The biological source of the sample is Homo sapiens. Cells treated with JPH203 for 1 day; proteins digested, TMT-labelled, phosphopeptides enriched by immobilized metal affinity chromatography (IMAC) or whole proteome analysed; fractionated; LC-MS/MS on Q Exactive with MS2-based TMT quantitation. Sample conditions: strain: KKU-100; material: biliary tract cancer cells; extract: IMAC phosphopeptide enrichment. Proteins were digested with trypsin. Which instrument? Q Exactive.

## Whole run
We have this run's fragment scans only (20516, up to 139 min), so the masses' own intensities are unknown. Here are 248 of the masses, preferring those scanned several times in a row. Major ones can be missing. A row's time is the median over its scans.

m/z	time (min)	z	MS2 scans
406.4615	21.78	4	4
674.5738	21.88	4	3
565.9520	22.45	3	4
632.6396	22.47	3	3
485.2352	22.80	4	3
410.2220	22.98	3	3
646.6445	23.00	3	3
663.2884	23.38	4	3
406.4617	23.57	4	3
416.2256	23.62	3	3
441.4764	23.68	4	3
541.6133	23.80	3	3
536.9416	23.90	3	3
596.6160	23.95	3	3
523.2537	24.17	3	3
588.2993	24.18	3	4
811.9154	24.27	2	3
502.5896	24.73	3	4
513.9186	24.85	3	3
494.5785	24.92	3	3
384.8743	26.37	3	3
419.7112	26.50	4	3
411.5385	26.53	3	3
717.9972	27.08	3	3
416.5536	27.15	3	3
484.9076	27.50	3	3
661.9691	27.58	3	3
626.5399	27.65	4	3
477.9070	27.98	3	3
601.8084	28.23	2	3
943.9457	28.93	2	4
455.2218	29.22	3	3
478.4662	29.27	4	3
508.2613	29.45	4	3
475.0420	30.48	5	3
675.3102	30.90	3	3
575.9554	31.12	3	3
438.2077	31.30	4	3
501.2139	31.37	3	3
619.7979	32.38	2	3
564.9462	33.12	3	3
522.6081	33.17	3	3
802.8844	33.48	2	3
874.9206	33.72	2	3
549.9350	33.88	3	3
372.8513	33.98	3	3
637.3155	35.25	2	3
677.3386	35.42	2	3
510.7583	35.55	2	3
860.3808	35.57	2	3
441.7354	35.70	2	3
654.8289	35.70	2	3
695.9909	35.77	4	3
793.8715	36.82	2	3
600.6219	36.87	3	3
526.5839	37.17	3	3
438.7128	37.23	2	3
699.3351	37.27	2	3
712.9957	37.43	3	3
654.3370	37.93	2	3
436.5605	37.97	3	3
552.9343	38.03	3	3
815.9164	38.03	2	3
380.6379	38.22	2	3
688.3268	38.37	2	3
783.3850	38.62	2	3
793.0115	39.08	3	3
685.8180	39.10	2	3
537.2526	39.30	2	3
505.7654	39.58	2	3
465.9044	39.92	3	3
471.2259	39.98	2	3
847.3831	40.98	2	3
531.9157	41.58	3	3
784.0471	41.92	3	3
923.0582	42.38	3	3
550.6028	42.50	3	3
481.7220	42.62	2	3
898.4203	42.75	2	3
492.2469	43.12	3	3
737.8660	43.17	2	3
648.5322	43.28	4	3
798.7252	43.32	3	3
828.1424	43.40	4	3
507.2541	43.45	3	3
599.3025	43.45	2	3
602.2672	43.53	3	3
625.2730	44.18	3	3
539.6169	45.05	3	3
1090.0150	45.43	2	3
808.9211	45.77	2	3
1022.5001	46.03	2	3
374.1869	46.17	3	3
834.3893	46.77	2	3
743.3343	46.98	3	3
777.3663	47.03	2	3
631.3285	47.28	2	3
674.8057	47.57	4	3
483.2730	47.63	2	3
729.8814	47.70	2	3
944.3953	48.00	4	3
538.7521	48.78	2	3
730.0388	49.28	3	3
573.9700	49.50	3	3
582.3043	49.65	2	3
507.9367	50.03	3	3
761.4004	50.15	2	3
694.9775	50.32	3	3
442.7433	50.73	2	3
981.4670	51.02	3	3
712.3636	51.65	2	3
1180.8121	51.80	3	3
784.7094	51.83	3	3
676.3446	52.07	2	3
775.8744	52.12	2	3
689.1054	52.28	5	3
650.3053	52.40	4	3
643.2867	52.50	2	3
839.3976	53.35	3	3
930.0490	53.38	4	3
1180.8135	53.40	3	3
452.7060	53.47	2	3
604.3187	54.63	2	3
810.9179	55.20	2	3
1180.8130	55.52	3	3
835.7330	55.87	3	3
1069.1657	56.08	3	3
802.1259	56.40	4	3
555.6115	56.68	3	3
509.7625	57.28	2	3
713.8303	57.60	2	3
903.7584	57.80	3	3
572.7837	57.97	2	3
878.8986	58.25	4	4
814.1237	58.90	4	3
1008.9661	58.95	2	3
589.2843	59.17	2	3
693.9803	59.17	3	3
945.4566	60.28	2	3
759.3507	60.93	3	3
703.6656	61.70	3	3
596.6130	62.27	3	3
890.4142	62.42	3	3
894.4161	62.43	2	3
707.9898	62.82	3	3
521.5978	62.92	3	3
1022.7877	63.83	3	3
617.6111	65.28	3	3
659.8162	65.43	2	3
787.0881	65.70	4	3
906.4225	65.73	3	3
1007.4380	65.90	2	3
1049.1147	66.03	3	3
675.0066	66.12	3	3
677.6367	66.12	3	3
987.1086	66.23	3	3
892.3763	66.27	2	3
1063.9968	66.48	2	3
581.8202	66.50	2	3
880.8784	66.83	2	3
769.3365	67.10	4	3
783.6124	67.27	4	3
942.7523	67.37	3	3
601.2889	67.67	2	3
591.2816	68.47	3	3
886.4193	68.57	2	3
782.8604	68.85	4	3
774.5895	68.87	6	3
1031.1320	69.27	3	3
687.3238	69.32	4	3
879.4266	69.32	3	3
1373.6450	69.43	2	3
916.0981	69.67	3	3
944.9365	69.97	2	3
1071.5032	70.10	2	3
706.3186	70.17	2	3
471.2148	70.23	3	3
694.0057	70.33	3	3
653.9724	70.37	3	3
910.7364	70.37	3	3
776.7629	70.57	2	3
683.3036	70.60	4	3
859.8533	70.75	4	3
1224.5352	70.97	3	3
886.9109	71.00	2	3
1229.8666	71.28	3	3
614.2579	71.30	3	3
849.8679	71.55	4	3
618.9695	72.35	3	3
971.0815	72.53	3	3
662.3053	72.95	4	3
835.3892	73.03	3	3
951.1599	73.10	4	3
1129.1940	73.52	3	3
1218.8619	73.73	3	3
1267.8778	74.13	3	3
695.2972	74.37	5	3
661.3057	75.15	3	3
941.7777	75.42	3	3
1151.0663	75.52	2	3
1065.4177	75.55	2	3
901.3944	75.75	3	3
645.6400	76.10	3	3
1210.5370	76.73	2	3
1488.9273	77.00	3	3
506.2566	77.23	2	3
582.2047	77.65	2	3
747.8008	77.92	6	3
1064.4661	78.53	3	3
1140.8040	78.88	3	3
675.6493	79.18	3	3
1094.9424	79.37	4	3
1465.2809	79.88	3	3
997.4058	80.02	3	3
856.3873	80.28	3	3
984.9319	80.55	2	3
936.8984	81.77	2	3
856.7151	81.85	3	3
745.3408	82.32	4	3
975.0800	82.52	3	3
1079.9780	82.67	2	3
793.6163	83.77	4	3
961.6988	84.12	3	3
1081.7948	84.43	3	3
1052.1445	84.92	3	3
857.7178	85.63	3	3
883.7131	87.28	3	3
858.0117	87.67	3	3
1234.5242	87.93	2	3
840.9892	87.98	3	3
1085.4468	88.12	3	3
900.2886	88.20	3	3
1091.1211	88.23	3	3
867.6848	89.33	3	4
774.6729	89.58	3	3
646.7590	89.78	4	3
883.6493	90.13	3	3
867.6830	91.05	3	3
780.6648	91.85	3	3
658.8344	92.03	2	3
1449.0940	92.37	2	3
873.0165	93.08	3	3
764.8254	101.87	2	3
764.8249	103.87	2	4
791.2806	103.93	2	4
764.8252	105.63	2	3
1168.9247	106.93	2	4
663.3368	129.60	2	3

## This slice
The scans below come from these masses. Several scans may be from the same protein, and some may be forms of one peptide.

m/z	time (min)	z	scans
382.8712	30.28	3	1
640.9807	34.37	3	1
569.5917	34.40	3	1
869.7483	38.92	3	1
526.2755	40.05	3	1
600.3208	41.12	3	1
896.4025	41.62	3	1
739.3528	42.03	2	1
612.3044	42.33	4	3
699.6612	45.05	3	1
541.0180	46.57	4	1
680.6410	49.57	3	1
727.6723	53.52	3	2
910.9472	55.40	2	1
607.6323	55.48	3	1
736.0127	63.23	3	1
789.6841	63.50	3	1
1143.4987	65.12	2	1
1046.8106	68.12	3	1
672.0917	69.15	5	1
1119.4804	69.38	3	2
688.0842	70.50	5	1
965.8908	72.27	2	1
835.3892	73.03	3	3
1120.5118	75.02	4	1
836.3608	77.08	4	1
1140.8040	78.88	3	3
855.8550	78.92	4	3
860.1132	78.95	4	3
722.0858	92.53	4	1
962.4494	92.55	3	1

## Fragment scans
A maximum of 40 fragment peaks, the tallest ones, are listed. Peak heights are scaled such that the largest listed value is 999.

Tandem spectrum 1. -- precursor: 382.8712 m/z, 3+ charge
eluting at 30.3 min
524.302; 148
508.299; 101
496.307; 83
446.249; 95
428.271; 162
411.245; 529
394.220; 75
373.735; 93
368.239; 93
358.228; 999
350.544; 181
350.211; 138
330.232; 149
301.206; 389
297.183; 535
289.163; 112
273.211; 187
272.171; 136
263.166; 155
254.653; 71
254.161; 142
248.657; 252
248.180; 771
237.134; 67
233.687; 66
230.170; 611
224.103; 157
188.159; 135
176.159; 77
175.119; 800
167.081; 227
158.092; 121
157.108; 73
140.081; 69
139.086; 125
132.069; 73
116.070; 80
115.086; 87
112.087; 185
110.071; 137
Proposed peptide: [TMT6plex]-AGPS[Phospho]PPRR
Assignment confidence: high, 99%
Competing matches: nothing close
From: Arf-GAP with Rho-GAP domain, ANK repeat and PH domain-containing protein 3 (ARAP3, Q8WWN8)
Explained peaks:
112.087: imm. R-NH3
157.108: y1-H2O
158.092: y1-NH3
175.119: y1
230.170: intact tag
254.161: internal-PR
254.653: y4-NH3++
263.166: y4++
273.211: a1
301.206: b1
330.232: a2
350.211: parent-H3PO4+++
350.544: parent-H3PO4+++ isotope
358.228: b2
411.245: y3-NH3
428.271: y3
508.299: y4-NH3
524.302: b4-H3PO4

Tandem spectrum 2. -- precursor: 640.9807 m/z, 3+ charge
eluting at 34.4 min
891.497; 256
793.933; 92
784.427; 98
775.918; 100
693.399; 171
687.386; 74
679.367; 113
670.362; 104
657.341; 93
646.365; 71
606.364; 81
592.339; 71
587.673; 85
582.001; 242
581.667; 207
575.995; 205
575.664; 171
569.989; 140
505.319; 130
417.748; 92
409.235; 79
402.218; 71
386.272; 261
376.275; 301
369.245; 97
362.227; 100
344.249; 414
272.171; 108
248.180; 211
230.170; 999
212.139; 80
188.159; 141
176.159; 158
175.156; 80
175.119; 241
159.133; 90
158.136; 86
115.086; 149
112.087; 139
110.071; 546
Proposed peptide: [TMT6plex]-RPS[Phospho]GRS[Phospho]PTSTEK[TMT6plex]
Assignment confidence: medium, 80%
Competing matches: [TMT6plex]-RPSGRS[Phospho]PT[Phospho]STEK[TMT6plex] (very low, 10%)
These differ only in where the modification sits.
From: Pleckstrin homology domain-containing family G member 3 (PLEKHG3, A1L390)
Explained peaks, assuming the first:
112.087: imm. R-NH3
230.170: intact tag
376.275: y1
386.272: b1
505.319: y2
606.364: y3
693.399: y4
891.497: y6

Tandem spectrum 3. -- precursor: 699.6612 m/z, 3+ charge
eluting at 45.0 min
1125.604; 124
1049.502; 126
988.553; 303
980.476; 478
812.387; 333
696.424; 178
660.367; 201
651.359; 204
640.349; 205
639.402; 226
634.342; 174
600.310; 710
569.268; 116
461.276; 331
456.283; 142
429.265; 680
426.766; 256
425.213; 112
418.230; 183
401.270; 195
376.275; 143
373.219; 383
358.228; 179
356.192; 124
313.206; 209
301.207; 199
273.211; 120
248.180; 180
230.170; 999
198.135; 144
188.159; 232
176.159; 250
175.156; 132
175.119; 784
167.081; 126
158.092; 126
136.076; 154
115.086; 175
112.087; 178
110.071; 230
Proposed peptide: [TMT6plex]-AGAPLGRS[Phospho]PAPDSAS[Phospho]PTR
Assignment confidence: fairly high, 85%
Competing matches: [TMT6plex]-AGAPLGRS[Phospho]PAPDS[Phospho]ASPTR (very low, 10%)
These differ only in where the modification sits.
From: T-box transcription factor TBX2 (TBX2, Q13207)
Explained peaks, assuming the first:
112.087: imm. R-NH3
158.092: y1-NH3
175.119: y1
230.170: intact tag
273.211: a1
301.207: b1
356.192: y3-NH3
358.228: b2
373.219: y3
401.270: a3
426.766: b7++
429.265: b3
461.276: b8-H3PO4++
600.310: y6-H3PO4
639.402: b5
651.359: b12-H3PO4++
696.424: b6
812.387: y8-H3PO4
980.476: y10-H3PO4

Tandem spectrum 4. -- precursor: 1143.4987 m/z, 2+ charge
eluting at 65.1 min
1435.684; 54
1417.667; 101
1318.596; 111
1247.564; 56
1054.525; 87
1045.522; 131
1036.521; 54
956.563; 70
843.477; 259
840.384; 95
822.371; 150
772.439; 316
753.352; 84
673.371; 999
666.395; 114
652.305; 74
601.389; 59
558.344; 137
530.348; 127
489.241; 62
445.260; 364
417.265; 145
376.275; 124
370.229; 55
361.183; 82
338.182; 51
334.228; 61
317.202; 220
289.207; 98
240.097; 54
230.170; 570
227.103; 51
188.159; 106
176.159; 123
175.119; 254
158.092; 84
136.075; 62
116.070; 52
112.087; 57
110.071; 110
Proposed peptide: [TMT6plex]-SQIDVALS[Phospho]QDS[Phospho]TYQGER
Assignment confidence: fairly high, 95%
Competing matches: nothing close
From: Regulator of nonsense transcripts 1 (UPF1, Q92900)
Explained peaks:
112.087: imm. R-NH3
136.075: imm. Y
158.092: y1-NH3
175.119: y1
230.170: intact tag
289.207: a1
317.202: b1
361.183: y3
417.265: a2
445.260: b2
489.241: y4
530.348: a3
558.344: b3
652.305: y5
673.371: b4
753.352: y6
772.439: b5
822.371: y7-H3PO4
843.477: b6
956.563: b7

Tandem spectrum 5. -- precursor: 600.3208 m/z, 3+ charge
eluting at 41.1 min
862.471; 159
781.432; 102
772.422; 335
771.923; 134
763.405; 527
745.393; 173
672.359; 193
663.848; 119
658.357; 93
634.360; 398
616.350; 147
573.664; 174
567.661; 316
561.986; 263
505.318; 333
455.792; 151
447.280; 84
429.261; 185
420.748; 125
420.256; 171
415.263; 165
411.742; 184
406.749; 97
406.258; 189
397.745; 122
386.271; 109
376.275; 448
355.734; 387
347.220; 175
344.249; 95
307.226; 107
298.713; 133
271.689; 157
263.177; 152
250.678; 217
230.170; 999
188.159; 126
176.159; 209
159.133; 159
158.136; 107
Proposed peptide: [TMT6plex]-RRVS[Phospho]EVEEEK[TMT6plex]
Assignment confidence: high, 99%
Competing matches: nothing close
From: U4/U6.U5 tri-snRNP-associated protein 1 (SART1, O43290)
Explained peaks:
230.170: intact tag
263.177: b2-NH3++
271.689: b2++
355.734: b4-H3PO4++
376.275: y1
386.271: b1
420.256: b5-H3PO4++
505.318: y2
567.661: parent-H3PO4+++
616.350: y3-H2O
634.360: y3
658.357: y9-H3PO4++
745.393: y4-H2O
763.405: y4
862.471: y5

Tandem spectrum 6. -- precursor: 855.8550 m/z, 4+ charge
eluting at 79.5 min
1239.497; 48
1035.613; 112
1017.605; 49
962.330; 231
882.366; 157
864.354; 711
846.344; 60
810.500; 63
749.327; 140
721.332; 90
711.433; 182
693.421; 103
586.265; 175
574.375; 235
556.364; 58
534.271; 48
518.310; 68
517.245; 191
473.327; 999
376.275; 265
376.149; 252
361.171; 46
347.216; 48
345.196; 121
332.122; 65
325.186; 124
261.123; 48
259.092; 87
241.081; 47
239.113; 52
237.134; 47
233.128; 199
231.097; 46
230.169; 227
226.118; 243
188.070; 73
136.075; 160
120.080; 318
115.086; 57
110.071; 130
Proposed peptide: [TMT6plex]-DGDS[Phospho]YDPYDFS[Phospho]DTEEEMPQVHTPK[TMT6plex]
Assignment confidence: low, 60%
Competing matches: [TMT6plex]-DGDS[Phospho]YDPYDFSDT[Phospho]EEEMPQVHTPK[TMT6plex] (very low, 35%)
These differ only in where the modification sits.
From: DNA replication licensing factor MCM3 (MCM3, P25205)
Explained peaks, assuming the first:
110.071: imm. H
120.080: imm. F
136.075: imm. Y
226.118: internal-PQ
230.169: intact tag
231.097: internal-TE
233.128: internal-PY-CO
237.134: internal-VH
239.113: internal-HT
241.081: internal-EE-H2O
259.092: internal-EE
261.123: internal-PY
325.186: internal-PQV
345.196: b1
347.216: y4-H2O++
376.149: internal-YDP
376.275: y1
473.327: y2
517.245: b3
518.310: y7++
556.364: y3-H2O
574.375: y3
586.265: b4-H3PO4
693.421: y4-H2O
711.433: y4
749.327: b5-H3PO4
810.500: y5
864.354: b6-H3PO4
962.330: b6
1017.605: y7-H2O
1035.613: y7
1239.497: b9-H3PO4

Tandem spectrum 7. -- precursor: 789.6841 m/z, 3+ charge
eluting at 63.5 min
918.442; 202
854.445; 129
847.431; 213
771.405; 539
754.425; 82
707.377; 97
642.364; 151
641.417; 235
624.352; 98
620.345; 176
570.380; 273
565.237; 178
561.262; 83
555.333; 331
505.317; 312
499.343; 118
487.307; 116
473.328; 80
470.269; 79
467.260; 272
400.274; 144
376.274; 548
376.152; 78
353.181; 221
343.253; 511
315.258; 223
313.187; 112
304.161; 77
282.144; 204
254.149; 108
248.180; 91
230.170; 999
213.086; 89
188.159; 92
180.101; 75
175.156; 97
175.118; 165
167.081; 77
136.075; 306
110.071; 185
Proposed peptide: [TMT6plex]-IPDSEM[Oxidation]LM[Oxidation]DEGT[Phospho]SDEK[TMT6plex]
Assignment confidence: fairly high, 90%
Competing matches: [TMT6plex]-IPDSEM[Oxidation]LM[Oxidation]DEGTS[Phospho]DEK[TMT6plex] (very low, 10%)
These differ only in where the modification sits.
From: Soluble lamin-associated protein of 75 kDa (FAM169A, Q9Y6X4)
Explained peaks, assuming the first:
213.086: internal-PD
230.170: intact tag
315.258: a1
343.253: b1
376.152: internal-LM[Oxidation]D
376.274: y1
487.307: y2-H2O
505.317: y2
555.333: b3
620.345: y3
624.352: b4-H2O
642.364: b4
707.377: y4
771.405: b5
847.431: y6-H3PO4
854.445: b6-CH4SO
918.442: b6

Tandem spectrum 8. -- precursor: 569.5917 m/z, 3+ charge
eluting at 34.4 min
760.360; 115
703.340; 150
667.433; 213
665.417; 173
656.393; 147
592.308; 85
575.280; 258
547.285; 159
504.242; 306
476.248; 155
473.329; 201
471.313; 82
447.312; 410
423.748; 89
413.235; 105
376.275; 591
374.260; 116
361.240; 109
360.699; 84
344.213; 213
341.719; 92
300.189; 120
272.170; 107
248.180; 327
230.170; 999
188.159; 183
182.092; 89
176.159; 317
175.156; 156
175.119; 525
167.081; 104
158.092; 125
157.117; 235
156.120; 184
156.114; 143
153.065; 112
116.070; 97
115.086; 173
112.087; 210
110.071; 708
Proposed peptide: [TMT6plex]-NC[Carbamidomethyl]AQGEGS[Phospho]M[Oxidation]AK[TMT6plex]
Assignment confidence: high, 99%
Competing matches: nothing close
From: (E3-independent) E2 ubiquitin-conjugating enzyme (UBE2O, Q9C0C9)
Explained peaks:
230.170: intact tag
344.213: b1
360.699: y5-H3PO4++
376.275: y1
447.312: y2
476.248: a2
504.242: b2
547.285: a3
575.280: b3
703.340: b4
760.360: b5

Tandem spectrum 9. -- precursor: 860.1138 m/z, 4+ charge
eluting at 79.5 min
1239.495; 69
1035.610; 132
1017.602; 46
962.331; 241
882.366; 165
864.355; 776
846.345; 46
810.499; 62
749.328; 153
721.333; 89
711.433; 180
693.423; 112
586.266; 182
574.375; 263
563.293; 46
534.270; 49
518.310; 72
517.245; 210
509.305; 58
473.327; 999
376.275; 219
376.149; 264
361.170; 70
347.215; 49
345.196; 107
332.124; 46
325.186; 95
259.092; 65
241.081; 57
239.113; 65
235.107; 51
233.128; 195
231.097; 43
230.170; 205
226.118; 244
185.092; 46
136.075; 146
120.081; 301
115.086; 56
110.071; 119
Proposed peptide: [TMT6plex]-DGDS[Phospho]YDPYDFS[Phospho]DTEEEM[Oxidation]PQVHTPK[TMT6plex] picked at isotope +1
Assignment confidence: low, 60%
Competing matches: [TMT6plex]-DGDS[Phospho]YDPYDFSDT[Phospho]EEEM[Oxidation]PQVHTPK[TMT6plex] picked at isotope +1 (very low, 30%)
These differ only in where the modification sits.
From: DNA replication licensing factor MCM3 (MCM3, P25205)
Explained peaks, assuming the first:
110.071: imm. H
120.081: imm. F
136.075: imm. Y
226.118: internal-PQ
230.170: intact tag
231.097: internal-TE
239.113: internal-HT
241.081: internal-EE-H2O
259.092: internal-EE
325.186: internal-PQV
345.196: b1
347.215: y4-H2O++
376.149: internal-YDP
376.275: y1
473.327: y2
509.305: y7-H2O++
517.245: b3
518.310: y7++
563.293: internal-PQVHT
574.375: y3
586.266: b4-H3PO4
693.423: y4-H2O
711.433: y4
749.328: b5-H3PO4
810.499: y5
864.355: b6-H3PO4
962.331: b6
1017.602: y7-H2O
1035.610: y7
1239.495: b9-H3PO4

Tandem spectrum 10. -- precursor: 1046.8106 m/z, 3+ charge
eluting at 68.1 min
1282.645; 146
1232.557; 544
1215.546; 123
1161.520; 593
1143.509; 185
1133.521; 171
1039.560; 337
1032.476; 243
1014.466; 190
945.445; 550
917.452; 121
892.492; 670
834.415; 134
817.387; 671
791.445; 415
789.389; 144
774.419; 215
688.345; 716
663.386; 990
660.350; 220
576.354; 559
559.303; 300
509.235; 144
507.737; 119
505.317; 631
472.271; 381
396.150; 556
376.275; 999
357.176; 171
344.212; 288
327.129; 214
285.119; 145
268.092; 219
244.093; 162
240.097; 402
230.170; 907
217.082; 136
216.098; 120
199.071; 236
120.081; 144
Proposed peptide: [TMT6plex]-NQSEEQSEASS[Phospho]EQLDQFTQSAEK[TMT6plex]
Assignment confidence: medium, 75%
Competing matches: [TMT6plex]-NQSEEQSEAS[Phospho]SEQLDQFTQSAEK[TMT6plex] (very low, 25%)
These differ only in where the modification sits.
From: Soluble lamin-associated protein of 75 kDa (FAM169A, Q9Y6X4)
Explained peaks, assuming the first:
120.081: imm. F
199.071: internal-SE-H2O
216.098: internal-QS
217.082: internal-SE
230.170: intact tag
244.093: internal-DQ
344.212: b1
357.176: internal-QLD
376.275: y1
472.271: b2
505.317: y2
559.303: b3
576.354: y3
660.350: a4
663.386: y4
688.345: b4
774.419: y5-NH3
789.389: a5
791.445: y5
817.387: b5
892.492: y6
917.452: a6
945.445: b6
1014.466: b7-H2O
1032.476: b7
1039.560: y7
1133.521: a8
1143.509: b8-H2O
1161.520: b8
1232.557: b9
1282.645: y9

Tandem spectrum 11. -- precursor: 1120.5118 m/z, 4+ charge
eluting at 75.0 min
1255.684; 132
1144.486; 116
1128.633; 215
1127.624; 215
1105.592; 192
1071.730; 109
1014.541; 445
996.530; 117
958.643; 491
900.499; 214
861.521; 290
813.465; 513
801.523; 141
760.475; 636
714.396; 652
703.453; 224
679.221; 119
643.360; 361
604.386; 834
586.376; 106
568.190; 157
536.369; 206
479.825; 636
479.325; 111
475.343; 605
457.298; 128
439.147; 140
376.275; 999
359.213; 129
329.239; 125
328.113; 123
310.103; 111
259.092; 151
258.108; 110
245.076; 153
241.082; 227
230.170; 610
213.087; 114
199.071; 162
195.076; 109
Proposed peptide: [TMT6plex]-VQGEAVSNIQENTQT[Phospho]PTVQEES[Phospho]EEEEVDETGVEVK[TMT6plex]
Assignment confidence: very low, 25%
Competing matches: [TMT6plex]-VQGEAVSNIQENT[Phospho]QT[Phospho]PTVQEESEEEEVDETGVEVK[TMT6plex] (very low, 25%); [TMT6plex]-VQGEAVSNIQENTQT[Phospho]PT[Phospho]VQEESEEEEVDETGVEVK[TMT6plex] (very low, 20%); [TMT6plex]-VQGEAVSNIQENT[Phospho]QTPTVQEES[Phospho]EEEEVDETGVEVK[TMT6plex] (very low, 5%)
These differ only in where the modification sits.
From: Nascent polypeptide-associated complex subunit alpha, muscle-specific form (NACA, E9PAV3), if the peptide is right
Explained peaks, assuming the first:
230.170: intact tag
241.082: internal-EE-H2O
245.076: internal-DE
258.108: internal-QE
259.092: internal-EE
329.239: b1
376.275: y1
457.298: b2
475.343: y2
586.376: y3-H2O
604.386: y3
643.360: b4
703.453: y4
714.396: b5
760.475: y5
813.465: b6
861.521: y6
900.499: b7
996.530: b8-H2O
1014.541: b8
1105.592: y8
1127.624: b9
1128.633: b9 isotope
1255.684: b10

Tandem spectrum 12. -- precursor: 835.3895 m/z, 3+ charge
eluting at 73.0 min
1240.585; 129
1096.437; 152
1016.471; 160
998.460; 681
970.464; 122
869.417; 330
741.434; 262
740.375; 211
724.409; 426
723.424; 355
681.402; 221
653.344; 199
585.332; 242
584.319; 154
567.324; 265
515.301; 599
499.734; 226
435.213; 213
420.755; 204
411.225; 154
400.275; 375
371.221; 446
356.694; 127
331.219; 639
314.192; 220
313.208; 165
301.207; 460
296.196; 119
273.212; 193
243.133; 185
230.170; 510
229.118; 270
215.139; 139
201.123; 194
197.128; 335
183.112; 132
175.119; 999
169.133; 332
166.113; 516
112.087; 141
Proposed peptide: [TMT6plex]-AVDS[Phospho]S[Phospho]SEEIEVEVPVVDRR
Assignment confidence: low, 45%
Competing matches: [TMT6plex]-AVDS[Phospho]SS[Phospho]EEIEVEVPVVDRR (very low, 35%); [TMT6plex]-AVDSS[Phospho]S[Phospho]EEIEVEVPVVDRR (very low, 20%)
These differ only in where the modification sits.
From: Soluble lamin-associated protein of 75 kDa (FAM169A, Q9Y6X4)
Explained peaks, assuming the first:
112.087: imm. R-NH3
166.113: y2++
169.133: internal-VP-CO
175.119: y1
197.128: internal-VP
201.123: internal-EV-CO
215.139: internal-EI-CO
229.118: internal-EV
230.170: intact tag
243.133: internal-EI
273.212: a1
296.196: internal-VPV
301.207: b1
313.208: y2-H2O
314.192: y2-NH3
331.219: y2
371.221: y6++
400.275: b2
411.225: internal-PVVD
420.755: y7++
515.301: b3
567.324: internal-PVVDR
584.319: b4-H3PO4
723.424: y6-H2O
724.409: y6-NH3
741.434: y6
1096.437: b8-H3PO4

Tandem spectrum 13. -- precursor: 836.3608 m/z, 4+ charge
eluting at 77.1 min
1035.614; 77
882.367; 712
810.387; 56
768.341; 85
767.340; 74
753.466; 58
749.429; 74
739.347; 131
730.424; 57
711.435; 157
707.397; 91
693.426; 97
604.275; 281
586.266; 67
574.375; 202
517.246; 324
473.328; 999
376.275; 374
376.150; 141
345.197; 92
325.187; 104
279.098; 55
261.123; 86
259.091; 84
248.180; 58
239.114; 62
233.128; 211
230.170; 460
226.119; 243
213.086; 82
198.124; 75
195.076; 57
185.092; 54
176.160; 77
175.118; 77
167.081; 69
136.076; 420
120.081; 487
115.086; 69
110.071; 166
Proposed peptide: [TMT6plex]-DGDSYDPYDFS[Phospho]DTEEEMPQVHTPK[TMT6plex] picked at isotope +2
Assignment confidence: low, 40%
Competing matches: [TMT6plex]-DGDSYDPYDFSDT[Phospho]EEEMPQVHTPK[TMT6plex] picked at isotope +2 (very low, 25%); [TMT6plex]-DGDSYDPY[Phospho]DFSDTEEEMPQVHTPK[TMT6plex] picked at isotope +2 (very low, 20%)
These differ only in where the modification sits.
From: DNA replication licensing factor MCM3 (MCM3, P25205)
Explained peaks, assuming the first:
110.071: imm. H
120.081: imm. F
136.076: imm. Y
185.092: internal-DP-CO
198.124: internal-PQ-CO
213.086: internal-DP
226.119: internal-PQ
230.170: intact tag
233.128: internal-PY-CO
239.114: internal-HT
259.091: internal-EE
261.123: internal-PY
279.098: internal-YD
325.187: internal-PQV
345.197: b1
376.150: internal-YDP
376.275: y1
473.328: y2
517.246: b3
574.375: y3
586.266: b4-H2O
604.275: b4
693.426: y4-H2O
711.435: y4
739.347: a5
767.340: b5
768.341: b5 isotope
882.367: b6
1035.614: y7

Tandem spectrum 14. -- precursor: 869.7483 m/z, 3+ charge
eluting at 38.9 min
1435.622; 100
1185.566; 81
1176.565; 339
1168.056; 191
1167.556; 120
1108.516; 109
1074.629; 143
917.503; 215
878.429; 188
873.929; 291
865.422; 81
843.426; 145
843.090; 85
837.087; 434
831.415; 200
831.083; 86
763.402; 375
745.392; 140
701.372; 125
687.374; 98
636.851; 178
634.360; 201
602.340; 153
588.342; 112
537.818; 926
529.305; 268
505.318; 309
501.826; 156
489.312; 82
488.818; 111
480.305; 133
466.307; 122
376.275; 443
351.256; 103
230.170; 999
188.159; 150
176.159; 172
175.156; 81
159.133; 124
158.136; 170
Proposed peptide: [TMT6plex]-K[TMT6plex]RSEDES[Phospho]ETEDEEEK[TMT6plex]
Assignment confidence: high, 99%
Competing matches: nothing close
From: DNA replication licensing factor MCM3 (MCM3, P25205)
Explained peaks:
230.170: intact tag
376.275: y1
480.305: b4++
505.318: y2
529.305: b5-NH3++
537.818: b5++
602.340: b6++
634.360: y3
636.851: b7-H3PO4++
701.372: b8-H3PO4++
745.392: y4-H2O
763.402: y4
837.087: parent-H3PO4+++
873.929: b11-H3PO4++
878.429: y5
1074.629: b5
1108.516: y7
1435.622: y10-H3PO4

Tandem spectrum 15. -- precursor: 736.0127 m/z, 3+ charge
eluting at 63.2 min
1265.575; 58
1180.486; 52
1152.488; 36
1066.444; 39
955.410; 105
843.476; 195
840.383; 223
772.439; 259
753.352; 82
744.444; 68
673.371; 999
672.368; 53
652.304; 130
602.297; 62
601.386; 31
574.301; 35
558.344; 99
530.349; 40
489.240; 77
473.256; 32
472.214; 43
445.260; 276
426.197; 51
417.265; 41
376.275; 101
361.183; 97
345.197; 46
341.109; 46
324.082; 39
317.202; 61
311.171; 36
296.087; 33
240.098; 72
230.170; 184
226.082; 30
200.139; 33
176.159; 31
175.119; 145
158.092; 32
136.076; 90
Relative to scan 4, this peptide measures about 79.97 Da lighter. Shared peaks include that scan's b4, b5, b6, y1, y3, y4, y5 and y6.
Proposed peptide: [TMT6plex]-SQIDVALS[Phospho]QDSTYQGER
Assignment confidence: high, 99%
Competing matches: nothing close
From: Regulator of nonsense transcripts 1 (UPF1, Q92900)
Explained peaks:
136.076: imm. Y
158.092: y1-NH3
175.119: y1
230.170: intact tag
317.202: b1
361.183: y3
417.265: a2
445.260: b2
472.214: y4-NH3
489.240: y4
530.349: a3
558.344: b3
652.304: y5
673.371: b4
744.444: a5
753.352: y6
772.439: b5
840.383: y7
843.476: b6
955.410: y8
1066.444: y9-NH3
1152.488: y10-H3PO4
1265.575: y11-H3PO4

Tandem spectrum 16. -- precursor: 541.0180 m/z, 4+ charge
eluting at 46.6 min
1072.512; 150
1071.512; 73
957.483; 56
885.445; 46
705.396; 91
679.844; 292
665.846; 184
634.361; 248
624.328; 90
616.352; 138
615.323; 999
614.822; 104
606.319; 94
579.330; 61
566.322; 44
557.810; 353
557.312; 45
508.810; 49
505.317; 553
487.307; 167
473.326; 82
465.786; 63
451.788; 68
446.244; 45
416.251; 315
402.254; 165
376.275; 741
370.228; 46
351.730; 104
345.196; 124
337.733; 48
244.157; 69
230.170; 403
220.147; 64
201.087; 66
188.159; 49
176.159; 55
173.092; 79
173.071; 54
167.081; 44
Proposed peptide: [TMT6plex]-DK[TMT6plex]EVS[Phospho]DDEAEEK[TMT6plex]
Assignment confidence: high, 99%
Competing matches: nothing close
From: Heat shock protein HSP 90-alpha (HSP90AA1, P07900)
Explained peaks:
173.092: internal-EA-CO
201.087: internal-EA
230.170: intact tag
244.157: y2-H2O++
345.196: b1
351.730: b2++
376.275: y1
416.251: b3++
465.786: b4++
487.307: y2-H2O
505.317: y2
557.810: b6-H3PO4++
615.323: b7-H3PO4++
616.352: y3-H2O
634.361: y3
679.844: b8-H3PO4++
705.396: y4

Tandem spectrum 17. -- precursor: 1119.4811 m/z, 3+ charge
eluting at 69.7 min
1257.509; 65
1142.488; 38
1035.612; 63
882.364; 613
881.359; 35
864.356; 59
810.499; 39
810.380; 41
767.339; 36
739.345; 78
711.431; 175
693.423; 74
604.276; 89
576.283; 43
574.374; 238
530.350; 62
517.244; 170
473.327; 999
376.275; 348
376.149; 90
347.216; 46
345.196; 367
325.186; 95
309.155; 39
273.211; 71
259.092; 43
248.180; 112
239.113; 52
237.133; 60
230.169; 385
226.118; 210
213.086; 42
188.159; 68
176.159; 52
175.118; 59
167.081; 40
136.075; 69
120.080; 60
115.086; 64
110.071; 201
Proposed peptide: [TMT6plex]-DGDSYDPYDFS[Phospho]DTEEEM[Oxidation]PQVHTPK[TMT6plex]
Assignment confidence: low, 55%
Competing matches: [TMT6plex]-DGDSYDPYDFSDT[Phospho]EEEM[Oxidation]PQVHTPK[TMT6plex] (low, 40%)
These differ only in where the modification sits.
From: DNA replication licensing factor MCM3 (MCM3, P25205)
Explained peaks, assuming the first:
110.071: imm. H
120.080: imm. F
136.075: imm. Y
213.086: internal-DP
226.118: internal-PQ
230.169: intact tag
237.133: internal-VH
239.113: internal-HT
259.092: internal-EE
325.186: internal-PQV
345.196: b1
347.216: y4-H2O++
376.149: internal-YDP
376.275: y1
473.327: y2
517.244: b3
574.374: y3
576.283: a4
604.276: b4
693.423: y4-H2O
711.431: y4
739.345: a5
767.339: b5
810.499: y5
864.356: b6-H2O
882.364: b6
1035.612: y7
1142.488: b8
1257.509: b9

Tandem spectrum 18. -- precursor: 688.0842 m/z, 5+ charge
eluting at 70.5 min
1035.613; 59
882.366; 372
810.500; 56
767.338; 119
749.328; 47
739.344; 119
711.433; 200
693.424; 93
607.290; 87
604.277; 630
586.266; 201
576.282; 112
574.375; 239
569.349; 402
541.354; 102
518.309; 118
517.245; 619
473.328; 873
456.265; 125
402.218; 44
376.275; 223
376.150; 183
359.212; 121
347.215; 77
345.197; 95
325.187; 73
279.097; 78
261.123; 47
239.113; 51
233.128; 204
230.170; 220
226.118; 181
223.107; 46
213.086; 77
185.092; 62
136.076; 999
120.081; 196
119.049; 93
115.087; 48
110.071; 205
Proposed peptide: [TMT6plex]-DGDSYDPYDFS[Phospho]DT[Phospho]EEEM[Oxidation]PQVHTPK[TMT6plex]
Assignment confidence: low, 40%
Competing matches: [TMT6plex]-DGDSYDPY[Phospho]DFS[Phospho]DTEEEM[Oxidation]PQVHTPK[TMT6plex] (very low, 35%); [TMT6plex]-DGDSYDPY[Phospho]DFSDT[Phospho]EEEM[Oxidation]PQVHTPK[TMT6plex] (very low, 20%)
These differ only in where the modification sits.
From: DNA replication licensing factor MCM3 (MCM3, P25205)
Explained peaks, assuming the first:
110.071: imm. H
120.081: imm. F
136.076: imm. Y
185.092: internal-DP-CO
213.086: internal-DP
226.118: internal-PQ
230.170: intact tag
233.128: internal-PY-CO
239.113: internal-HT
261.123: internal-PY
279.097: internal-YD
325.187: internal-PQV
345.197: b1
347.215: y4-H2O++
376.150: internal-YDP
376.275: y1
402.218: b2
473.328: y2
517.245: b3
518.309: y7++
574.375: y3
576.282: a4
586.266: b4-H2O
604.277: b4
693.424: y4-H2O
711.433: y4
739.344: a5
749.328: b5-H2O
767.338: b5
810.500: y5
882.366: b6
1035.613: y7

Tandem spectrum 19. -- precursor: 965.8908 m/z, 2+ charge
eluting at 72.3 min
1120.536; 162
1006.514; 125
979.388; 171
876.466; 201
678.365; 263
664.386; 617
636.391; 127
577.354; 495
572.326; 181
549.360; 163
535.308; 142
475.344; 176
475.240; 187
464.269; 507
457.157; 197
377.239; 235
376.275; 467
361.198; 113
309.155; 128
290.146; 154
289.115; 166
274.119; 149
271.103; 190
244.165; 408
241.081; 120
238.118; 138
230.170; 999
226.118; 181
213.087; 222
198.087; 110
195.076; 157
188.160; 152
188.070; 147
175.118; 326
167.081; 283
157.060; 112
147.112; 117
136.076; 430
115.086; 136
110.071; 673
Proposed peptide: [TMT6plex]-FSISPDEDSSSYSS[Phospho]N
Assignment confidence: low, 45%
Competing matches: [TMT6plex]-FSISPDEDSSSYS[Phospho]SN (very low, 20%)
These differ only in where the modification sits.
From: Sodium-coupled neutral amino acid symporter 2 (SLC38A2, Q96QD8), if the peptide is right
Explained peaks, assuming the first:
136.076: imm. Y
230.170: intact tag
289.115: y3-H3PO4
377.239: b1
457.157: internal-PDED
464.269: b2
549.360: a3
577.354: b3
636.391: a4
664.386: b4
876.466: b6
1120.536: b8

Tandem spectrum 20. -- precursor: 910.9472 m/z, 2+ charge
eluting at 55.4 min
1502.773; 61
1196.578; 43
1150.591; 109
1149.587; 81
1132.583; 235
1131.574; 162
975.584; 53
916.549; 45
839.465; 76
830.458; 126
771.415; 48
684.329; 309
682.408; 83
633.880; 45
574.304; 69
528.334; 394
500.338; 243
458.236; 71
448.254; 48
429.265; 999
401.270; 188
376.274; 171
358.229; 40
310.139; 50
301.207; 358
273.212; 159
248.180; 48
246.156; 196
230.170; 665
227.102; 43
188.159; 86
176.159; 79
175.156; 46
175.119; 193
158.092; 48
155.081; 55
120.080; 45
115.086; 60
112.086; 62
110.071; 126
Proposed peptide: [TMT6plex]-AQVPGPLT[Phospho]PEM[Oxidation]EAR
Assignment confidence: high, 99%
Competing matches: nothing close
From: tRNA endonuclease ANKZF1 (ANKZF1, Q9H8Y5)
Explained peaks:
112.086: imm. R-NH3
155.081: internal-PG
158.092: y1-NH3
175.119: y1
227.102: internal-PE
230.170: intact tag
246.156: y2
273.212: a1
301.207: b1
401.270: a2
429.265: b2
458.236: y4-CH4SO
500.338: a3
528.334: b3
682.408: b5
684.329: y6-CH4SO
975.584: b8-H3PO4

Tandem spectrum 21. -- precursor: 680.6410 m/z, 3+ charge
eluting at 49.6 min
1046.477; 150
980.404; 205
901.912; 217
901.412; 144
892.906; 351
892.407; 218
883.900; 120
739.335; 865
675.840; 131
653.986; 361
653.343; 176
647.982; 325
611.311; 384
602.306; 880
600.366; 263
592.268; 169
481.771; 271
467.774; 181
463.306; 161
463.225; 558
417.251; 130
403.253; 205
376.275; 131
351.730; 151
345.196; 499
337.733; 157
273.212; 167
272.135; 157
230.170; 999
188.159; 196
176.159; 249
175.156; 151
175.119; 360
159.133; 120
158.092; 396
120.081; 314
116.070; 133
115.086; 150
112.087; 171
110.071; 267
Proposed peptide: [TMT6plex]-DK[TMT6plex]MEGS[Phospho]DFESSGGR
Assignment confidence: high, 99%
Competing matches: nothing close
From: Inhibitor of growth protein 5 (ING5, Q8WYH8)
Explained peaks:
112.087: imm. R-NH3
120.081: imm. F
158.092: y1-NH3
175.119: y1
230.170: intact tag
272.135: y3-NH3
345.196: b1
351.730: b2++
417.251: b3++
463.225: y5
481.771: b4++
592.268: y6
602.306: b7-H3PO4++
647.982: parent-H3PO4+++
675.840: b8-H3PO4++
739.335: y7
980.404: y10-H3PO4

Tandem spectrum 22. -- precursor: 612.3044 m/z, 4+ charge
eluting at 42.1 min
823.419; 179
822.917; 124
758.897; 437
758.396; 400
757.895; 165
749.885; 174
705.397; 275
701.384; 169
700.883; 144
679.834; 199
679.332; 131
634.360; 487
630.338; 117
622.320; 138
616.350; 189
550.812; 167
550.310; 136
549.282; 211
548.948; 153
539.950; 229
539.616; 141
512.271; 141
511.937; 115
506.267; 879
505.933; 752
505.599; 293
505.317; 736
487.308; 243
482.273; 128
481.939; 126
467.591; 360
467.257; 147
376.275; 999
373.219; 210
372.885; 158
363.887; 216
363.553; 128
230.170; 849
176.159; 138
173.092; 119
Against scan 16, this peptide measures about 285.15 Da heavier. Shared peaks include that scan's y1, y2, y3 and y4. Moved by the same mass: scan 16's b1 to 630.338 (b3 here).
Proposed peptide: [TMT6plex]-ERDK[TMT6plex]EVS[Phospho]DDEAEEK[TMT6plex]
Assignment confidence: high, 99%
Competing matches: nothing close
From: Heat shock protein HSP 90-alpha (HSP90AA1, P07900)
Explained peaks:
230.170: intact tag
372.885: b5+++
373.219: b5+++ isotope
376.275: y1
487.308: y2-H2O
505.317: y2
550.310: b5-NH3++
550.812: b5-NH3++ isotope
616.350: y3-H2O
630.338: b3
634.360: y3
705.397: y4
757.895: b9-H3PO4++

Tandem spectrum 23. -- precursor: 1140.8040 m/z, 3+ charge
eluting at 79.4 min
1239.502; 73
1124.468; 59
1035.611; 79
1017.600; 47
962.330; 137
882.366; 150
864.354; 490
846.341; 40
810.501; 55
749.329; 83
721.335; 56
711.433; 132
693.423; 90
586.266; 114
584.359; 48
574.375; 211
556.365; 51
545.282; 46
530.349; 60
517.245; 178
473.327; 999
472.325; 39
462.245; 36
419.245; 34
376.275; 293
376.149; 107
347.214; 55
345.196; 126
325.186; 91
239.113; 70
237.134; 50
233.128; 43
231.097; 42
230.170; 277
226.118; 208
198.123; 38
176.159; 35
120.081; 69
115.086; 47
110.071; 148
Proposed peptide: [TMT6plex]-DGDS[Phospho]YDPYDFS[Phospho]DTEEEMPQVHTPK[TMT6plex]
Assignment confidence: low, 60%
Competing matches: [TMT6plex]-DGDS[Phospho]YDPYDFSDT[Phospho]EEEMPQVHTPK[TMT6plex] (low, 40%)
These differ only in where the modification sits.
From: DNA replication licensing factor MCM3 (MCM3, P25205)
Explained peaks, assuming the first:
110.071: imm. H
120.081: imm. F
198.123: internal-PQ-CO
226.118: internal-PQ
230.170: intact tag
231.097: internal-TE
237.134: internal-VH
239.113: internal-HT
325.186: internal-PQV
345.196: b1
347.214: y4-H2O++
376.149: internal-YDP
376.275: y1
462.245: internal-PQVH
473.327: y2
517.245: b3
556.365: y3-H2O
574.375: y3
586.266: b4-H3PO4
693.423: y4-H2O
711.433: y4
749.329: b5-H3PO4
810.501: y5
864.354: b6-H3PO4
962.330: b6
1017.600: y7-H2O
1035.611: y7
1124.468: b8-H3PO4
1239.502: b9-H3PO4

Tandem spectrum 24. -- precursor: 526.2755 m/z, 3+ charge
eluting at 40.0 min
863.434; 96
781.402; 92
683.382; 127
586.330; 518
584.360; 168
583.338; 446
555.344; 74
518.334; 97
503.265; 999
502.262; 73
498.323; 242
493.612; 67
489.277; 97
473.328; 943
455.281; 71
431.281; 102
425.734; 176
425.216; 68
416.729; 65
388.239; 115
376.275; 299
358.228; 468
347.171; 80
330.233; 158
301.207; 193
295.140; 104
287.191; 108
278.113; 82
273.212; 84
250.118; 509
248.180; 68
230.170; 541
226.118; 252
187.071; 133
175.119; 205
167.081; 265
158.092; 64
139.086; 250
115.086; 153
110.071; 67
Proposed peptide: [TMT6plex]-GAPAGES[Phospho]PQPK[TMT6plex]
Assignment confidence: high, 99%
Competing matches: nothing close
From: Protein Niban 2 (NIBAN2, Q96TA1)
Explained peaks:
226.118: internal-PAG
230.170: intact tag
287.191: b1
330.233: a2
358.228: b2
376.275: y1
455.281: b3
473.328: y2
493.612: parent-H3PO4+++
555.344: a5
583.338: b5
584.360: y3-NH3
781.402: b7-H3PO4

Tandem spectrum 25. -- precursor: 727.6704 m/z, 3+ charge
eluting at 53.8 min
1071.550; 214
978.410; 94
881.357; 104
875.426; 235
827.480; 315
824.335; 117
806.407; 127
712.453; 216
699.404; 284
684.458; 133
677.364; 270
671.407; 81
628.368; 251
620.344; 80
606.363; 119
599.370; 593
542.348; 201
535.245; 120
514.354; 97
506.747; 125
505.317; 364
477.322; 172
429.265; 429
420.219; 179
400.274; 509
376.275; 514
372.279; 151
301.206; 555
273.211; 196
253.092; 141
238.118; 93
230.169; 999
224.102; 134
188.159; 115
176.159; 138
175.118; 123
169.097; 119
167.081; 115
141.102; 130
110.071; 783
Proposed peptide: no confident match

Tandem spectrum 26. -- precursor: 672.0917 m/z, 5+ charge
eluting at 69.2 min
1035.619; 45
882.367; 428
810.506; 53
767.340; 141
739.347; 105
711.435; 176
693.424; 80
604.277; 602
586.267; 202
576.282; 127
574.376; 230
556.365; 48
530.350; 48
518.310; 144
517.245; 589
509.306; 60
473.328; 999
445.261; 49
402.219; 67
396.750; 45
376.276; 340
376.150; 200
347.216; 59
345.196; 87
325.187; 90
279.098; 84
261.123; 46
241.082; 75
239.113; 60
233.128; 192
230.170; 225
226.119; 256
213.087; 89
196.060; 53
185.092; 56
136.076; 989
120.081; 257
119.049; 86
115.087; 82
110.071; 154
Proposed peptide: [TMT6plex]-DGDSYDPYDFS[Phospho]DTEEEM[Oxidation]PQVHTPK[TMT6plex]
Assignment confidence: low, 55%
Competing matches: [TMT6plex]-DGDSYDPYDFSDT[Phospho]EEEM[Oxidation]PQVHTPK[TMT6plex] (very low, 30%); [TMT6plex]-DGDSYDPY[Phospho]DFSDTEEEM[Oxidation]PQVHTPK[TMT6plex] (very low, 15%)
These differ only in where the modification sits.
From: DNA replication licensing factor MCM3 (MCM3, P25205)
Explained peaks, assuming the first:
110.071: imm. H
120.081: imm. F
136.076: imm. Y
185.092: internal-DP-CO
213.087: internal-DP
226.119: internal-PQ
230.170: intact tag
233.128: internal-PY-CO
239.113: internal-HT
261.123: internal-PY
279.098: internal-YD
325.187: internal-PQV
345.196: b1
347.216: y4-H2O++
376.150: internal-YDP
376.276: y1
396.750: y5-H2O++
402.219: b2
473.328: y2
509.306: y7-H2O++
517.245: b3
518.310: y7++
556.365: y3-H2O
574.376: y3
576.282: a4
586.267: b4-H2O
604.277: b4
693.424: y4-H2O
711.435: y4
739.347: a5
767.340: b5
810.506: y5
882.367: b6
1035.619: y7

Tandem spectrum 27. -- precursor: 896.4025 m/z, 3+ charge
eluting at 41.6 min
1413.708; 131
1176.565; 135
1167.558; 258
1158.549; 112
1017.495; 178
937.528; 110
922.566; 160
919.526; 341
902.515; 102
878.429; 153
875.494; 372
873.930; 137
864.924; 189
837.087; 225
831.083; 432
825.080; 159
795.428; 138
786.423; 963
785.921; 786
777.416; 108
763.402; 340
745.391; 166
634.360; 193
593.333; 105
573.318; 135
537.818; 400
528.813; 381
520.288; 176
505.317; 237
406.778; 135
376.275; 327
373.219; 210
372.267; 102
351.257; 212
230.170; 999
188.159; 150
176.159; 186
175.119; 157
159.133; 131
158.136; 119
Relative to scan 14, this peptide measures about 79.96 Da heavier. Recurring here: that scan's y1, y2, y3, y4 and y5. Moved by the same mass, divided by the ion's charge: scan 14's b4++ to 520.288.
Proposed peptide: [TMT6plex]-K[TMT6plex]RS[Phospho]EDES[Phospho]ETEDEEEK[TMT6plex]
Assignment confidence: low, 55%
Competing matches: [TMT6plex]-K[TMT6plex]RS[Phospho]EDESET[Phospho]EDEEEK[TMT6plex] (low, 40%)
These differ only in where the modification sits.
From: DNA replication licensing factor MCM3 (MCM3, P25205)
Explained peaks, assuming the first:
230.170: intact tag
372.267: b2++
376.275: y1
406.778: b3-H3PO4++
505.317: y2
520.288: b4++
528.813: b5-H3PO4++
593.333: b6-H3PO4++
634.360: y3
745.391: y4-H2O
763.402: y4
878.429: y5

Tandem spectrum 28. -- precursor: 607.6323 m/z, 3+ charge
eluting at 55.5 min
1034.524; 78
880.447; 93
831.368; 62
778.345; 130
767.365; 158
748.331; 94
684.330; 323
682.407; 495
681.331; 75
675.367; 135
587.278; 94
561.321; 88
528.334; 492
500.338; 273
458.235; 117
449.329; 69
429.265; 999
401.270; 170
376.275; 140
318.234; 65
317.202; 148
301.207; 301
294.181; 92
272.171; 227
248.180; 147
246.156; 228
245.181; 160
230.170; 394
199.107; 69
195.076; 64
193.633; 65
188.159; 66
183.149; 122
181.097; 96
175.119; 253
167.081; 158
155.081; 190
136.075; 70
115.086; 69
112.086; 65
The same neutral mass as scan 20, in a different charge state and at about the same time. The peaks in common include scan 20's b1, b2, b3, b5, y1 and y2.
Proposed peptide: [TMT6plex]-AQVPGPLT[Phospho]PEM[Oxidation]EAR
Assignment confidence: high, 99%
Competing matches: nothing close
From: tRNA endonuclease ANKZF1 (ANKZF1, Q9H8Y5)
Explained peaks:
112.086: imm. R-NH3
155.081: internal-PG
175.119: y1
230.170: intact tag
246.156: y2
301.207: b1
401.270: a2
429.265: b2
458.235: y4-CH4SO
500.338: a3
528.334: b3
587.278: y5-CH4SO
682.407: b5
684.330: y6-CH4SO
748.331: y6
831.368: y7-H3PO4

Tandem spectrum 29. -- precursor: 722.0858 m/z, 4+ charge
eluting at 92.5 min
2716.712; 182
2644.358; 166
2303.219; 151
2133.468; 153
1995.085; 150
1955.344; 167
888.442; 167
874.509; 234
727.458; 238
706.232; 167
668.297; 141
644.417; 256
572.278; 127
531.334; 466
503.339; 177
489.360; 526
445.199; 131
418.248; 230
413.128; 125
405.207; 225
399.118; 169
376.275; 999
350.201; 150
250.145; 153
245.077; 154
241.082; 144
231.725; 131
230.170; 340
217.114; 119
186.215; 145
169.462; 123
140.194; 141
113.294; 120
Proposed peptide: [TMT6plex]-TSLITEEEDS[Phospho]TS[Phospho]EVLDEELK[TMT6plex]
Assignment confidence: very low, 35%
Competing matches: [TMT6plex]-TSLITEEEDS[Phospho]T[Phospho]SEVLDEELK[TMT6plex] (very low, 25%); [TMT6plex]-TSLITEEEDST[Phospho]S[Phospho]EVLDEELK[TMT6plex] (very low, 20%)
These differ only in where the modification sits.
From: Soluble lamin-associated protein of 75 kDa (FAM169A, Q9Y6X4), if the peptide is right
Explained peaks, assuming the first:
230.170: intact tag
245.077: internal-ED
376.275: y1
418.248: b2
489.360: y2
503.339: a3
531.334: b3
644.417: b4
727.458: b5-H2O
874.509: b6

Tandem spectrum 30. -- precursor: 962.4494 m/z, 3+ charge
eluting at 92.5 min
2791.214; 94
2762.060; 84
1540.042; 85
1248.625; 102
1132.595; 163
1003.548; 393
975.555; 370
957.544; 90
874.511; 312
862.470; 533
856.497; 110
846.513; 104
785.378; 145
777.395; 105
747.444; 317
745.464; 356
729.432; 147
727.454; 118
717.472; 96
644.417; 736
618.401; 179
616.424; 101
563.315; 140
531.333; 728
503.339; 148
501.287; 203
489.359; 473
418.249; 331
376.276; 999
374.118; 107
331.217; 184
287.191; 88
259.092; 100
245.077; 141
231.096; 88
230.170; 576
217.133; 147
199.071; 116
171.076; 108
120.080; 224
Proposed peptide: [TMT6plex]-TSLITEEEDS[Phospho]TS[Phospho]EVLDEELK[TMT6plex]
Assignment confidence: low, 45%
Competing matches: [TMT6plex]-TSLITEEEDS[Phospho]T[Phospho]SEVLDEELK[TMT6plex] (very low, 30%); [TMT6plex]-TSLITEEEDST[Phospho]S[Phospho]EVLDEELK[TMT6plex] (very low, 25%)
These differ only in where the modification sits.
From: Soluble lamin-associated protein of 75 kDa (FAM169A, Q9Y6X4)
Explained peaks, assuming the first:
230.170: intact tag
231.096: internal-TE
245.077: internal-ED
259.092: internal-EE
331.217: b1
374.118: internal-EED
376.276: y1
418.249: b2
489.359: y2
503.339: a3
531.333: b3
616.424: a4
618.401: y3
644.417: b4
717.472: a5
727.454: b5-H2O
729.432: y4-H2O
745.464: b5
747.444: y4
846.513: a6
856.497: b6-H2O
862.470: y5
874.511: b6
957.544: y6-H2O
975.555: y6
1003.548: b7
1132.595: b8

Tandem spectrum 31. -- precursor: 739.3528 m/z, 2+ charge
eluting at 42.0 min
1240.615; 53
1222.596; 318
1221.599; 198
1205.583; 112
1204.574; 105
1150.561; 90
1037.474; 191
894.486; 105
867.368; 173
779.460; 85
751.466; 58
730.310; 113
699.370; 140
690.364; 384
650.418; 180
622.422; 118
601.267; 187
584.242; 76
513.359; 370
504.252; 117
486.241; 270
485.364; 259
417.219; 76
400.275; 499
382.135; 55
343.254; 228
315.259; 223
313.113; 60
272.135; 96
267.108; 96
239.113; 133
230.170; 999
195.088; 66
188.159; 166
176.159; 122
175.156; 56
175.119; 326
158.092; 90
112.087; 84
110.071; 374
Proposed peptide: [TMT6plex]-LGIHEDS[Phospho]QNR
Assignment confidence: high, 99%
Competing matches: nothing close
From: Heat shock protein HSP 90-alpha (HSP90AA1, P07900)
Explained peaks:
110.071: imm. H
112.087: imm. R-NH3
158.092: y1-NH3
175.119: y1
230.170: intact tag
239.113: internal-HE-CO
267.108: internal-HE
272.135: y2-NH3
315.259: a1
343.254: b1
382.135: internal-HED
400.275: b2
417.219: y3
485.364: a3
486.241: y4-H3PO4
513.359: b3
601.267: y5-H3PO4
622.422: a4
650.418: b4
690.364: parent-H3PO4++
730.310: y6-H3PO4
751.466: a5
779.460: b5
867.368: y7-H3PO4
894.486: b6
1037.474: y9-H3PO4

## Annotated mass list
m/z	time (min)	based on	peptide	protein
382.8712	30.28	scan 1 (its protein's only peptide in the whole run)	[TMT6plex]-AGPS[Phospho]PPRR	ARAP3 (rests on one peptide)
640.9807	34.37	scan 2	[TMT6plex]-RPS[Phospho]GRS[Phospho]PTSTEK[TMT6plex] (site uncertain)	PLEKHG3
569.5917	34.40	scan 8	[TMT6plex]-NC[Carbamidomethyl]AQGEGS[Phospho]M[Oxidation]AK[TMT6plex]	UBE2O
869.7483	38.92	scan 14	[TMT6plex]-K[TMT6plex]RSEDES[Phospho]ETEDEEEK[TMT6plex]	MCM3
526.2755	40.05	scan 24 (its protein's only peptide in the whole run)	[TMT6plex]-GAPAGES[Phospho]PQPK[TMT6plex]	NIBAN2 (rests on one peptide)
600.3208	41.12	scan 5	[TMT6plex]-RRVS[Phospho]EVEEEK[TMT6plex]	SART1
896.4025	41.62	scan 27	[TMT6plex]-K[TMT6plex]RS[Phospho]EDES[Phospho]ETEDEEEK[TMT6plex] (site uncertain)	MCM3
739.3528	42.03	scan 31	[TMT6plex]-LGIHEDS[Phospho]QNR	HSP90AA1
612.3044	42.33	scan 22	[TMT6plex]-ERDK[TMT6plex]EVS[Phospho]DDEAEEK[TMT6plex]	HSP90AA1
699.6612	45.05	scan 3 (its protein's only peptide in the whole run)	[TMT6plex]-AGAPLGRS[Phospho]PAPDSAS[Phospho]PTR (site uncertain)	TBX2 (rests on one peptide)
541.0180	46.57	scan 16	[TMT6plex]-DK[TMT6plex]EVS[Phospho]DDEAEEK[TMT6plex]	HSP90AA1
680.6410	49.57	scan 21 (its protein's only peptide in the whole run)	[TMT6plex]-DK[TMT6plex]MEGS[Phospho]DFESSGGR	ING5 (rests on one peptide)
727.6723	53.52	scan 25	unknown	-
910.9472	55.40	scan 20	[TMT6plex]-AQVPGPLT[Phospho]PEM[Oxidation]EAR	ANKZF1
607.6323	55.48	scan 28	[TMT6plex]-AQVPGPLT[Phospho]PEM[Oxidation]EAR	ANKZF1
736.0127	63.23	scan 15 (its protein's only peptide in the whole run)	[TMT6plex]-SQIDVALS[Phospho]QDSTYQGER	UPF1 (rests on one peptide)
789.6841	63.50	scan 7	[TMT6plex]-IPDSEM[Oxidation]LM[Oxidation]DEGT[Phospho]SDEK[TMT6plex] (site uncertain)	FAM169A
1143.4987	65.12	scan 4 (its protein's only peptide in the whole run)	[TMT6plex]-SQIDVALS[Phospho]QDS[Phospho]TYQGER	UPF1 (rests on one peptide)
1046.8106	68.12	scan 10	[TMT6plex]-NQSEEQSEASS[Phospho]EQLDQFTQSAEK[TMT6plex] (site uncertain)	FAM169A
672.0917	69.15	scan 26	[TMT6plex]-DGDSYDPYDFS[Phospho]DTEEEM[Oxidation]PQVHTPK[TMT6plex] (site uncertain)	MCM3
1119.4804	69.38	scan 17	[TMT6plex]-DGDSYDPYDFS[Phospho]DTEEEM[Oxidation]PQVHTPK[TMT6plex] (site uncertain)	MCM3
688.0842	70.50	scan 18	[TMT6plex]-DGDSYDPYDFS[Phospho]DT[Phospho]EEEM[Oxidation]PQVHTPK[TMT6plex] (site uncertain)	MCM3
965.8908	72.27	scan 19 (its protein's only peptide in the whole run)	[TMT6plex]-FSISPDEDSSSYSS[Phospho]N (only a guess)	SLC38A2, if the peptide is right (rests on one peptide)
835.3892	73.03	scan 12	[TMT6plex]-AVDS[Phospho]S[Phospho]SEEIEVEVPVVDRR (site uncertain)	FAM169A
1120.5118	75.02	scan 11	[TMT6plex]-VQGEAVSNIQENTQT[Phospho]PTVQEES[Phospho]EEEEVDETGVEVK[TMT6plex] (only a guess)	NACA, if the peptide is right
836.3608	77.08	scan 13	[TMT6plex]-DGDSYDPYDFS[Phospho]DTEEEMPQVHTPK[TMT6plex] picked at isotope +2 (site uncertain)	MCM3
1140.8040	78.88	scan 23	[TMT6plex]-DGDS[Phospho]YDPYDFS[Phospho]DTEEEMPQVHTPK[TMT6plex] (site uncertain)	MCM3
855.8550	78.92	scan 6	[TMT6plex]-DGDS[Phospho]YDPYDFS[Phospho]DTEEEMPQVHTPK[TMT6plex] (site uncertain)	MCM3
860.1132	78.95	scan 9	[TMT6plex]-DGDS[Phospho]YDPYDFS[Phospho]DTEEEM[Oxidation]PQVHTPK[TMT6plex] picked at isotope +1 (site uncertain)	MCM3
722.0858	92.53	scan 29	[TMT6plex]-TSLITEEEDS[Phospho]TS[Phospho]EVLDEELK[TMT6plex] (only a guess)	FAM169A, if the peptide is right
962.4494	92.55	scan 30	[TMT6plex]-TSLITEEEDS[Phospho]TS[Phospho]EVLDEELK[TMT6plex] (site uncertain)	FAM169A

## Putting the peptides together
- Scans 6, 9, 13, 14, 17, 18, 23, 26 and 27: 2 peptides of DNA replication licensing factor MCM3 (MCM3, P25205). These scans cover residues 666-680 and 701-724 of its 808 residues.
- Scans 7, 10, 12 and 30: 4 peptides of Soluble lamin-associated protein of 75 kDa (FAM169A, Q9Y6X4). These scans cover residues 438-457, 492-507 and 609-650 of its 670 residues. Scan 29 may belong here too.
- Scans 16, 22 and 31: 3 peptides of Heat shock protein HSP 90-alpha (HSP90AA1, P07900). These scans cover residues 225-238 and 447-456 of its 732 residues.